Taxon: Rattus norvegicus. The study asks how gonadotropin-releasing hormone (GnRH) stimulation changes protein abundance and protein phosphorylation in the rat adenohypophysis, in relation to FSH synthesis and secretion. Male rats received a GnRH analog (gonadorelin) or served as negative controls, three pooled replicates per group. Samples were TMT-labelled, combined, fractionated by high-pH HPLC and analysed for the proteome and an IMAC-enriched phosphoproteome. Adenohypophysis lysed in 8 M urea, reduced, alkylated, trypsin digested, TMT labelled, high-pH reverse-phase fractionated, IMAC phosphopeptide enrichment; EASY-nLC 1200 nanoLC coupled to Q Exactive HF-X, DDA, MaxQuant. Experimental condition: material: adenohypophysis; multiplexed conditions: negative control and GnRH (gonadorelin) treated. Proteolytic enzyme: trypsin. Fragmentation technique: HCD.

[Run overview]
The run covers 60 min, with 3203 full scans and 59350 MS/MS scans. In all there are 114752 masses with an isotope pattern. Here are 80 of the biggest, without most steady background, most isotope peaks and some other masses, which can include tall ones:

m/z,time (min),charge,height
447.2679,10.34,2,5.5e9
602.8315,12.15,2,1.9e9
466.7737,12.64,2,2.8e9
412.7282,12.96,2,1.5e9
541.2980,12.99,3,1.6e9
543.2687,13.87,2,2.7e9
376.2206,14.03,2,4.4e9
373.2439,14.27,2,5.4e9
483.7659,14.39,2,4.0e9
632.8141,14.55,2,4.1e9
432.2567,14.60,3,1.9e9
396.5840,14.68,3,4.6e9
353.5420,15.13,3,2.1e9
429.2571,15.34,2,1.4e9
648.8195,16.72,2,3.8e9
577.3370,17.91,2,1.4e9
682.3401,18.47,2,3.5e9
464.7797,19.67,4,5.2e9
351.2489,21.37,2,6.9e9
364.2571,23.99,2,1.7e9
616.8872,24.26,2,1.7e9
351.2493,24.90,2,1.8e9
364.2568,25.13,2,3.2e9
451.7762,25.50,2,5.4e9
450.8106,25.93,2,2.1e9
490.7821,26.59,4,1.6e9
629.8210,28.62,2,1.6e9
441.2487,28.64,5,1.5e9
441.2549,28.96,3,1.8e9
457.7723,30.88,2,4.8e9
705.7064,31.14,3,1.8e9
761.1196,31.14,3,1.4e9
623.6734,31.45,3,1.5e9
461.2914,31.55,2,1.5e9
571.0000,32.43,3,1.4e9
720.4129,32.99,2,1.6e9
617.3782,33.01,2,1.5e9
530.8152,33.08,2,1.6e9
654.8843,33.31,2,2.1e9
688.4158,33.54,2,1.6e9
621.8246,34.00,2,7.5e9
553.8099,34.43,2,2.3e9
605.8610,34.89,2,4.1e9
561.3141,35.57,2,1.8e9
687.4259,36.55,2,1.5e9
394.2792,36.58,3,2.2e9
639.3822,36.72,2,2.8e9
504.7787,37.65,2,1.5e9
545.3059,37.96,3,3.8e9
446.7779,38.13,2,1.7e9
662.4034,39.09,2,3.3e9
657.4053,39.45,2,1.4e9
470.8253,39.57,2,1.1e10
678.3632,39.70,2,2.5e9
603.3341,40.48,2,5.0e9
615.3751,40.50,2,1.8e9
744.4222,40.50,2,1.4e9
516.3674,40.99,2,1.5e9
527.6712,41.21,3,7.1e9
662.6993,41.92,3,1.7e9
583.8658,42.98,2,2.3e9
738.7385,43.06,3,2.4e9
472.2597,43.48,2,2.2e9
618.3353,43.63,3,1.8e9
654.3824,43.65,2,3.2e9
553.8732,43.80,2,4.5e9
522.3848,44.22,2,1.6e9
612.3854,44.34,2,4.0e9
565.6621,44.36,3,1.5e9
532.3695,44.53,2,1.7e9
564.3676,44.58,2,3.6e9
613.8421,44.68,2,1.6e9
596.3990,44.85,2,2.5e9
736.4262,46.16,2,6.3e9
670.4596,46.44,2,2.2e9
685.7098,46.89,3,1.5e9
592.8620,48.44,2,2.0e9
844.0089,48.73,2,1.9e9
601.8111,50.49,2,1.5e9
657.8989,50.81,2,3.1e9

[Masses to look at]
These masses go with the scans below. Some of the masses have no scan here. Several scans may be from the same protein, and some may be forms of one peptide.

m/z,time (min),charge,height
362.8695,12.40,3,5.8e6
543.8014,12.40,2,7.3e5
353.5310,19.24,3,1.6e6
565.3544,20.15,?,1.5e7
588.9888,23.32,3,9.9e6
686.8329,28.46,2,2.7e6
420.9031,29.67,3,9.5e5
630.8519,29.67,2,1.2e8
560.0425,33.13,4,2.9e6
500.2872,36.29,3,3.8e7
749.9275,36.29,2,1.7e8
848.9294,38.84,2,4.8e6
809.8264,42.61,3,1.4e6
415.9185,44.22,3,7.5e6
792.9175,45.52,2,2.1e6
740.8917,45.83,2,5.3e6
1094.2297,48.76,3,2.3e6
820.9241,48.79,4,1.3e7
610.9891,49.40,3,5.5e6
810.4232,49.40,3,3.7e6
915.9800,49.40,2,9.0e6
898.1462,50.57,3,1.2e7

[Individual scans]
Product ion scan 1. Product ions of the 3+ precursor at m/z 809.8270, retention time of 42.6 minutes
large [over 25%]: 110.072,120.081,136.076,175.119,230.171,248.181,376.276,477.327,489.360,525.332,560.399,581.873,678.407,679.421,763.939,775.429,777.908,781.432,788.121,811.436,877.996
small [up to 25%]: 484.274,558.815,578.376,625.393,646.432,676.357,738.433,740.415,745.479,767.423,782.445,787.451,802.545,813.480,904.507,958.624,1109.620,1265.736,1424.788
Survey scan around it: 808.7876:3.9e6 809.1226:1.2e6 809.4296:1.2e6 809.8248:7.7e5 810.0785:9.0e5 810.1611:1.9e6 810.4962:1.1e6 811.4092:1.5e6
Likeliest peptide: (+229.16)-K(+229.16)EPVHLSGYGVELAIK(+229.16)
Match probability: 99%
Interpreted peaks:
m/z 110.072: imm(H)
m/z 136.076: imm(Y)
m/z 230.171: whole tag
m/z 376.276: y1
m/z 489.360: y2
m/z 525.332: b5^2
m/z 560.399: y3
m/z 581.873: b6^2
m/z 625.393: b7^2
m/z 763.939: b10^2
m/z 813.480: b11^2
m/z 877.996: b12^2
m/z 958.624: y7
m/z 1265.736: y10
Probably mixed in: (+229.16)-ITSFPESESYSYETTTK(+229.16) [z=3] - y2 477.327, y3 578.376, b4 678.407, y4 679.421, b6 904.507

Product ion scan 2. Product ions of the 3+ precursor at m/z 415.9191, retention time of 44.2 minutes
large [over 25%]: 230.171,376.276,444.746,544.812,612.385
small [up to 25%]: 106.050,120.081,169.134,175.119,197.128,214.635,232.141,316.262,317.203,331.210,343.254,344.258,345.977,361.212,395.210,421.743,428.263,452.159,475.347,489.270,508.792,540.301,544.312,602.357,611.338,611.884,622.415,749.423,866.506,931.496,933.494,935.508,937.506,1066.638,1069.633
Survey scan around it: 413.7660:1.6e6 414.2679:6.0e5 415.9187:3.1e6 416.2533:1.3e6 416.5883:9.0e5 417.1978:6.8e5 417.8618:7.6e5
Likeliest peptide: (+229.16)-PANQMVK(+229.16)
Match probability: 90%
Interpreted peaks:
m/z 230.171: whole tag
m/z 376.276: y1
m/z 475.347: y2

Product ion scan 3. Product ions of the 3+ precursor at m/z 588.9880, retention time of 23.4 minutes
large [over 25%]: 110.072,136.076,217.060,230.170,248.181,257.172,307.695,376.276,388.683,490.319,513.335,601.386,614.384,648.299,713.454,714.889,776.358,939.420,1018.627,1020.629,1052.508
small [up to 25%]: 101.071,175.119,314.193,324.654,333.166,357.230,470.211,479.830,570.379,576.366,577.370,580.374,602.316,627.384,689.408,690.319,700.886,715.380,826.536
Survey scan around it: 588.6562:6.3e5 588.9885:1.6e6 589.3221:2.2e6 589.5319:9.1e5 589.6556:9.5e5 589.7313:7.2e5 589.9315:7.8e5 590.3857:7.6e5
Likeliest peptide: (+229.16)-GC(+57.02)SNQYLVTHK(+229.16)
Match probability: 99%
Interpreted peaks:
m/z 101.071: imm(Q)
m/z 110.072: imm(H)
m/z 136.076: imm(Y)
m/z 230.170: whole tag
m/z 257.172: y2^2
m/z 307.695: y3^2
m/z 357.230: y4^2
m/z 376.276: y1
m/z 513.335: y2
m/z 614.384: y3
m/z 648.299: b4
m/z 713.454: y4
m/z 776.358: b5
m/z 826.536: y5
m/z 939.420: b6
m/z 1052.508: b7

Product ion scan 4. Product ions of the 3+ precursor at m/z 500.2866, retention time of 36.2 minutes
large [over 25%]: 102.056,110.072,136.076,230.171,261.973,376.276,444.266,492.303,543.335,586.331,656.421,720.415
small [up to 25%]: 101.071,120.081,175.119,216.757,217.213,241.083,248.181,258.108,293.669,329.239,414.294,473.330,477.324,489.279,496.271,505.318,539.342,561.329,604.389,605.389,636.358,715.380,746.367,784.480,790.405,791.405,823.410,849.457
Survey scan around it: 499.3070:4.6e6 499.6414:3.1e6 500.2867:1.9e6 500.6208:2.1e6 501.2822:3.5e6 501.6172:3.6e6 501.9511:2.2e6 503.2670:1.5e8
Likeliest peptide: (+229.16)-VDVIQEPGLSGR
Match probability: 99%
Interpreted peaks:
m/z 101.071: imm(Q)
m/z 102.056: imm(E)
m/z 175.119: y1
m/z 230.171: whole tag
m/z 293.669: y6^2
m/z 329.239: b1
m/z 444.266: b2
m/z 489.279: y5
m/z 543.335: b3
m/z 586.331: y6
m/z 656.421: b4
m/z 715.380: y7
m/z 784.480: b5

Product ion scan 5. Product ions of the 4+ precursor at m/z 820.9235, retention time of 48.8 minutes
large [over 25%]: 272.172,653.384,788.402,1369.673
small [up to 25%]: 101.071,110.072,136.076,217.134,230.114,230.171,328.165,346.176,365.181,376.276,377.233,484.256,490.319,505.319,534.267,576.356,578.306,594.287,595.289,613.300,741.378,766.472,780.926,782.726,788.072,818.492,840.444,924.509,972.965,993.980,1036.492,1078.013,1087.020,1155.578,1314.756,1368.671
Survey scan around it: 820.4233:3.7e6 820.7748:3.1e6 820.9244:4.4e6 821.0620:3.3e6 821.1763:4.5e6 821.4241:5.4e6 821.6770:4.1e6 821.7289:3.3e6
Likeliest peptide: (+229.16)-AYNYVGQEVDGYHAFQTLTQIYNK(+229.16)
Match probability: 90%
Interpreted peaks:
m/z 101.071: imm(Q)
m/z 110.072: imm(H)
m/z 136.076: imm(Y)
m/z 230.171: whole tag
m/z 376.276: y1
m/z 490.319: y2
m/z 578.306: b3
m/z 653.384: y3
m/z 741.378: b4
m/z 766.472: y4
m/z 840.444: b5
m/z 1036.492: b16^2
m/z 1078.013: b17-18^2
m/z 1087.020: b17^2
m/z 1368.671: b10

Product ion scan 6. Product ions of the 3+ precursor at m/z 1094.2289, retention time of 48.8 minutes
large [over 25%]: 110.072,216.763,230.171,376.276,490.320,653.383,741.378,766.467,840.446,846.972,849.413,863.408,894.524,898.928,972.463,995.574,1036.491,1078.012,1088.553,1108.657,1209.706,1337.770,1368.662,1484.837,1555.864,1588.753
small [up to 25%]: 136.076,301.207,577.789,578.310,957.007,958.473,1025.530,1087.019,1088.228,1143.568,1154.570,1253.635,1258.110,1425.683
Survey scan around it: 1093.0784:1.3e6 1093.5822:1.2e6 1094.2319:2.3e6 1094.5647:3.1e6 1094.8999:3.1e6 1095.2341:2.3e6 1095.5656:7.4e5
Same neutral mass as scan 5, at another charge and at about the same time. Shared peaks include that scan's b5, b10, b16^2, b17^2, y1, y2, y3 and y4.
Likeliest peptide: (+229.16)-AYNYVGQEVDGYHAFQTLTQIYNK(+229.16)
Match probability: 99%
Interpreted peaks:
m/z 110.072: imm(H)
m/z 136.076: imm(Y)
m/z 230.171: whole tag
m/z 301.207: b1
m/z 376.276: y1
m/z 490.320: y2
m/z 578.310: b3
m/z 653.383: y3
m/z 741.378: b4
m/z 766.467: y4
m/z 840.446: b5
m/z 846.972: y12^2
m/z 863.408: b13^2
m/z 894.524: y5
m/z 898.928: b14^2
m/z 957.007: y14^2
m/z 972.463: b15^2
m/z 995.574: y6
m/z 1025.530: b7
m/z 1036.491: b16^2
m/z 1078.012: b17-18^2
m/z 1087.019: b17^2
m/z 1088.228: precursor-18^3
m/z 1088.553: precursor-17^3
m/z 1108.657: y7
m/z 1143.568: b18^2
m/z 1154.570: b8
m/z 1209.706: y8
m/z 1253.635: b9
m/z 1258.110: b20^2
m/z 1337.770: y9
m/z 1368.662: b10
m/z 1425.683: b11
m/z 1484.837: y10
m/z 1555.864: y11
m/z 1588.753: b12

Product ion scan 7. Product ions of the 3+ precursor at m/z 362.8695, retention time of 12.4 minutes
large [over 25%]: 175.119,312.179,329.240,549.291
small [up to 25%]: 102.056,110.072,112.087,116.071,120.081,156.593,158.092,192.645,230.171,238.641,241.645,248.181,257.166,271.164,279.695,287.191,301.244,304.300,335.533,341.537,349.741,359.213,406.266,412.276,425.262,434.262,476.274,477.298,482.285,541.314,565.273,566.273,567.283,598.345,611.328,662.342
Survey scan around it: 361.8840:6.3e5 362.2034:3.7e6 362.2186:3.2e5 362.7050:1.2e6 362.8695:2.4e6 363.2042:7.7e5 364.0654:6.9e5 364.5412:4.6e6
Likeliest peptide: (+229.16)-VM(+15.99)EGLHR
Match probability: 99%
Interpreted peaks:
m/z 102.056: imm(E)
m/z 110.072: imm(H)
m/z 112.087: imm(R-17)
m/z 156.593: y2^2
m/z 158.092: y1-17
m/z 175.119: y1
m/z 230.171: whole tag
m/z 241.645: y4^2
m/z 301.244: a1
m/z 312.179: y2
m/z 329.240: b1
m/z 341.537: precursor-64^3
m/z 412.276: b2-64
m/z 425.262: y3
m/z 476.274: b2
m/z 482.285: y4
m/z 598.345: b4-64
m/z 611.328: y5
m/z 662.342: b4

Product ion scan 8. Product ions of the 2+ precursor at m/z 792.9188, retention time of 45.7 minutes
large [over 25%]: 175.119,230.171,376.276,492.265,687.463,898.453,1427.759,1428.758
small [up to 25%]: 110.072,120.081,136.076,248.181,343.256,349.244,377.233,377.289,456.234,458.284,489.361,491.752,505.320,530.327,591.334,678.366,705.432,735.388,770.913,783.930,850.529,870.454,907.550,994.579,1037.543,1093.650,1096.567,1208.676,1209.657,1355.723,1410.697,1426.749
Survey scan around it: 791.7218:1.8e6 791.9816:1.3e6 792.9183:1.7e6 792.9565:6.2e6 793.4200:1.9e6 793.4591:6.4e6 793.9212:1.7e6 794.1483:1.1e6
Likeliest peptide: (+229.16)-GTGSGFTSLLMER
Match probability: 55%
Interpreted peaks:
m/z 120.081: imm(F)
m/z 175.119: y1
m/z 230.171: whole tag
m/z 1037.543: b9
m/z 1410.697: b12

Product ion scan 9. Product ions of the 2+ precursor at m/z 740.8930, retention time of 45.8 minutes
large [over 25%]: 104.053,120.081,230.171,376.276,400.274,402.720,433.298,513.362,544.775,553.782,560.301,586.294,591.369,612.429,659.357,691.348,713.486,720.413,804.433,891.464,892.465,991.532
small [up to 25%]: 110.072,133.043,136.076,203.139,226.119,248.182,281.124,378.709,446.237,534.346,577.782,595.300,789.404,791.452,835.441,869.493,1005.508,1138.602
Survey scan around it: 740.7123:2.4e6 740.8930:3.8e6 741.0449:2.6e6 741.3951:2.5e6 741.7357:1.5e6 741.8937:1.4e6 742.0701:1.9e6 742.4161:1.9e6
Likeliest peptide: (+229.16)-AVC(+57.02)MLSNTTAIA
Match probability: 99%
Interpreted peaks:
m/z 104.053: imm(M)
m/z 133.043: imm(C(cam))
m/z 203.139: y2
m/z 230.171: whole tag
m/z 400.274: b2
m/z 691.348: b4
m/z 804.433: b5
m/z 891.464: b6
m/z 1005.508: b7

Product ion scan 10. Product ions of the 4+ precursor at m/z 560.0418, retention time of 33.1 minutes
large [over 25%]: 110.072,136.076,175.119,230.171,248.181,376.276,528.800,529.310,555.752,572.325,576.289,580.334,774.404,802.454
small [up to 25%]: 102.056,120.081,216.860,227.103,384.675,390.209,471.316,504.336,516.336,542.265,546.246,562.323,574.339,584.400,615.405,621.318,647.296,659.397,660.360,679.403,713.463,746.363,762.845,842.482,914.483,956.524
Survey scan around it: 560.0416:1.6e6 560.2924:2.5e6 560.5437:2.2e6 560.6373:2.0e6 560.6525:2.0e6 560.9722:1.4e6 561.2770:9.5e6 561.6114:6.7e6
Likeliest peptide: (+229.16)-AATTVEHLAIQC(+57.02)HWSQR
Match probability: 60%
Interpreted peaks:
m/z 102.056: imm(E)
m/z 110.072: imm(H)
m/z 175.119: y1
m/z 230.171: whole tag
m/z 390.209: y3
m/z 562.323: b9^2
m/z 574.339: b4
m/z 576.289: y4
m/z 802.454: b6

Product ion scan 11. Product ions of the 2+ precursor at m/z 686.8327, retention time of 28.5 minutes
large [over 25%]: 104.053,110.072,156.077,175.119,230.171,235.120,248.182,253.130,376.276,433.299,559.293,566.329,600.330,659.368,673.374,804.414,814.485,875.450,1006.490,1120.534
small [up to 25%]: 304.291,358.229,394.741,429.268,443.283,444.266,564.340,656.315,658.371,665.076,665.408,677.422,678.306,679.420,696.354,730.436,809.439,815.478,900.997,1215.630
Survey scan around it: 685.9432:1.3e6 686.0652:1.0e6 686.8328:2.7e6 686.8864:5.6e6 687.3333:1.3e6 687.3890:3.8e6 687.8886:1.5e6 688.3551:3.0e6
Likeliest peptide: (+229.16)-NVTEMAMNPH
Match probability: 99%
Interpreted peaks:
m/z 104.053: imm(M)
m/z 110.072: imm(H)
m/z 156.077: y1
m/z 230.171: whole tag
m/z 235.120: y2-18
m/z 253.130: y2
m/z 443.283: b2
m/z 673.374: b4
m/z 804.414: b5
m/z 875.450: b6
m/z 1006.490: b7
m/z 1120.534: b8

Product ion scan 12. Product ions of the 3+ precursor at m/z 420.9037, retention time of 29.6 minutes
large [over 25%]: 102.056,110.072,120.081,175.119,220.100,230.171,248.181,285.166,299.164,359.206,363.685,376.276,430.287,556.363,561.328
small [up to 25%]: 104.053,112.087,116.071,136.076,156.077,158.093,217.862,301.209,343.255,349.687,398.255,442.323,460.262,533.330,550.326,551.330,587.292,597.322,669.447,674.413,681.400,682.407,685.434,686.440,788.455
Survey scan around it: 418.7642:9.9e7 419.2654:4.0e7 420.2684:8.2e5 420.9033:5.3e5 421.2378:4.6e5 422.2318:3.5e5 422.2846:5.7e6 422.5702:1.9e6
Likeliest peptide: (+229.16)-ISMINNPSR
Match probability: 99%
Interpreted peaks:
m/z 104.053: imm(M)
m/z 112.087: imm(R-17)
m/z 158.093: y1-17
m/z 175.119: y1
m/z 230.171: whole tag
m/z 343.255: b1
m/z 359.206: y3
m/z 430.287: b2
m/z 533.330: a3
m/z 561.328: b3
m/z 587.292: y5
m/z 674.413: b4
m/z 788.455: b5

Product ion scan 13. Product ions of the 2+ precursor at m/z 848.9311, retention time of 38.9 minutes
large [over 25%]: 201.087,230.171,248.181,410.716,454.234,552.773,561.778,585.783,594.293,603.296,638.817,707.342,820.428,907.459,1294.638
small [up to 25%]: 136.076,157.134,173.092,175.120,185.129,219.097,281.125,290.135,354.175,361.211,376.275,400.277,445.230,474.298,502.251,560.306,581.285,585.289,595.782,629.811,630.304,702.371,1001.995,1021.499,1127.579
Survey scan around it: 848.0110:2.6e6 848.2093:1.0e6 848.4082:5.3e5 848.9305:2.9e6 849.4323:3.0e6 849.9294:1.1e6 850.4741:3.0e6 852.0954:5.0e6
Likeliest peptide: (+229.16)-AVC(+57.02)M(+15.99)LSNTTAIAEA
Match probability: 99%
Interpreted peaks:
m/z 201.087: y2-18
m/z 219.097: y2
m/z 230.171: whole tag
m/z 290.135: y3
m/z 400.277: b2
m/z 560.306: b3
m/z 707.342: b4
m/z 820.428: b5
m/z 907.459: b6
m/z 1021.499: b7
m/z 1294.638: b10

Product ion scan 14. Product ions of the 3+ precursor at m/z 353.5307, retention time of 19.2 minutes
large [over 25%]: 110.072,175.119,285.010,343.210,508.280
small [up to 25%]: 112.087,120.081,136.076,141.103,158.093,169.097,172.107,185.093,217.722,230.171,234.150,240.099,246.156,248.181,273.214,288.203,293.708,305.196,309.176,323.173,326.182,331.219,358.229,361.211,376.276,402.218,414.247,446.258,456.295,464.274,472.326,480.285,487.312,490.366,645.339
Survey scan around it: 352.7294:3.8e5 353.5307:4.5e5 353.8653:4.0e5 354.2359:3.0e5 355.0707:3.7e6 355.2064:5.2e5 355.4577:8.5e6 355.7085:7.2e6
Likeliest peptide: (+229.16)-MFHAPAR
Match probability: 99%
Interpreted peaks:
m/z 110.072: imm(H)
m/z 112.087: imm(R-17)
m/z 120.081: imm(F)
m/z 141.103: int. AP-28
m/z 158.093: y1-17
m/z 169.097: int. AP
m/z 172.107: y3^2
m/z 175.119: y1
m/z 230.171: whole tag
m/z 246.156: y2
m/z 323.173: b3^2
m/z 326.182: y3-17
m/z 343.210: y3
m/z 361.211: b1
m/z 414.247: y4
m/z 480.285: a2
m/z 508.280: b2
m/z 645.339: b3

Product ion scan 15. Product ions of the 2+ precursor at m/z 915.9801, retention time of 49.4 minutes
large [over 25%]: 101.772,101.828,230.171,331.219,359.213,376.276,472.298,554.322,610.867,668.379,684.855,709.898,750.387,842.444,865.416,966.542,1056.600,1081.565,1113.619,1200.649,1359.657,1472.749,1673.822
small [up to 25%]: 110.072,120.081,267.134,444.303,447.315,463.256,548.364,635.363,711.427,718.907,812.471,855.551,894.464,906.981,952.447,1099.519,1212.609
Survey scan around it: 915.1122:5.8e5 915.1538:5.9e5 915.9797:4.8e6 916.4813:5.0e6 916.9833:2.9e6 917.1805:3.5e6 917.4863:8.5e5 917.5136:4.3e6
Likeliest peptide: (+229.16)-EIYDDSFIRPVTF
Match probability: 99%
Interpreted peaks:
m/z 120.081: imm(F)
m/z 230.171: whole tag
m/z 267.134: y2
m/z 331.219: a1
m/z 359.213: b1
m/z 444.303: a2
m/z 463.256: y4
m/z 472.298: b2
m/z 635.363: b3
m/z 684.855: b9^2
m/z 750.387: b4
m/z 865.416: b5
m/z 906.981: precursor-18^2
m/z 952.447: b6
m/z 966.542: y8
m/z 1081.565: y9
m/z 1099.519: b7
m/z 1212.609: b8
m/z 1359.657: y11
m/z 1472.749: y12

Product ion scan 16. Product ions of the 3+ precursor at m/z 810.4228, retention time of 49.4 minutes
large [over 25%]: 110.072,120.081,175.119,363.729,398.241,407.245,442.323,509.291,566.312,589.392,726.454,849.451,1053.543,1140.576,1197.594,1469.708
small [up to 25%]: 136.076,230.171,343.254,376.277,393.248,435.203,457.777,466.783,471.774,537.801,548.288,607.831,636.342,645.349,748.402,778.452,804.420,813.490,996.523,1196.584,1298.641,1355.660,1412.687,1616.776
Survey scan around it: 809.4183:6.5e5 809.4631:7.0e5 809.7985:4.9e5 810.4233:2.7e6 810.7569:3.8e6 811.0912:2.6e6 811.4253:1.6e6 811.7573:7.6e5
Likeliest peptide: (+229.16)-LVFHSFGGGTGSGFTSLLMER
Match probability: 99%
Interpreted peaks:
m/z 110.072: imm(H)
m/z 120.081: imm(F)
m/z 175.119: y1
m/z 230.171: whole tag
m/z 343.254: b1
m/z 363.729: b4^2
m/z 398.241: b5-18^2
m/z 407.245: b5^2
m/z 435.203: y3
m/z 442.323: b2
m/z 471.774: b6-18^2
m/z 509.291: b7^2
m/z 537.801: b8^2
m/z 548.288: y4
m/z 566.312: b9^2
m/z 589.392: b3
m/z 607.831: b10-18^2
m/z 636.342: b11-18^2
m/z 645.349: b11^2
m/z 726.454: b4
m/z 748.402: y6
m/z 804.420: precursor-18^3
m/z 813.490: b5
m/z 849.451: y7
m/z 996.523: y8
m/z 1053.543: y9
m/z 1140.576: y10
m/z 1197.594: y11
m/z 1298.641: y12
m/z 1355.660: y13
m/z 1412.687: y14
m/z 1469.708: y15
m/z 1616.776: y16

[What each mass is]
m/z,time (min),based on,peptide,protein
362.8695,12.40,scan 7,(+229.16)-VM(+15.99)EGLHR,Uggt1
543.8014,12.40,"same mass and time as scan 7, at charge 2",(+229.16)-VM(+15.99)EGLHR,Uggt1
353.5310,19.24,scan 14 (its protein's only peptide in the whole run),(+229.16)-MFHAPAR,Adnp2 (rests on one peptide)
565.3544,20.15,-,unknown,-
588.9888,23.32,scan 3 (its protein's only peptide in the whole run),(+229.16)-GC(+57.02)SNQYLVTHK(+229.16),B3galt6 (rests on one peptide)
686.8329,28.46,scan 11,(+229.16)-NVTEMAMNPH,Ddx50
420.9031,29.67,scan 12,(+229.16)-ISMINNPSR,Uggt1
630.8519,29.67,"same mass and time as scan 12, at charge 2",(+229.16)-ISMINNPSR,Uggt1
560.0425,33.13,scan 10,(+229.16)-AATTVEHLAIQC(+57.02)HWSQR (uncertain),"Ddx50, if the peptide is right"
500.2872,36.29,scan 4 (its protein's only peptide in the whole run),(+229.16)-VDVIQEPGLSGR,Tmx4 (rests on one peptide)
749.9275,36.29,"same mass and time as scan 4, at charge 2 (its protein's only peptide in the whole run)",(+229.16)-VDVIQEPGLSGR,Tmx4 (rests on one peptide)
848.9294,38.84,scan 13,(+229.16)-AVC(+57.02)M(+15.99)LSNTTAIAEA,Tuba4a (or a close relative)
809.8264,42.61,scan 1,(+229.16)-K(+229.16)EPVHLSGYGVELAIK(+229.16),Uggt1
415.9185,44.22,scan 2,(+229.16)-PANQMVK(+229.16),Tuba4a (or a close relative)
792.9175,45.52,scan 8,(+229.16)-GTGSGFTSLLMER (uncertain),"Tuba4a (or a close relative), if the peptide is right"
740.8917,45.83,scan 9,(+229.16)-AVC(+57.02)MLSNTTAIA,Tuba4a (or a close relative)
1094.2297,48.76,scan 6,(+229.16)-AYNYVGQEVDGYHAFQTLTQIYNK(+229.16),Uggt1
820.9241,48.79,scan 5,(+229.16)-AYNYVGQEVDGYHAFQTLTQIYNK(+229.16),Uggt1
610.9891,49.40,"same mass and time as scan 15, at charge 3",(+229.16)-EIYDDSFIRPVTF,Uggt1
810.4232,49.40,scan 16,(+229.16)-LVFHSFGGGTGSGFTSLLMER,Tuba4a (or a close relative)
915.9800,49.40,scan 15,(+229.16)-EIYDDSFIRPVTF,Uggt1
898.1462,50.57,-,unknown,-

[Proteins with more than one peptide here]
- Scans 1, 5, 6, 7, 12 and 15: 5 peptides of UDP-glucose:glycoprotein glucosyltransferase 1 (Uggt1, Q9JLA3). These scans cover residues 236-251, 420-426, 554-577, 751-763 and 793-801 of its 1551 residues.
- Scans 2, 9, 13 and 16: 4 peptides of Tubulin alpha-4A chain (Tuba4a, Q5XIF6). These scans cover residues 136-156, 298-304 and 374-387 of its 448 residues. Each could also come from a close relative. Scan 8 may belong here too.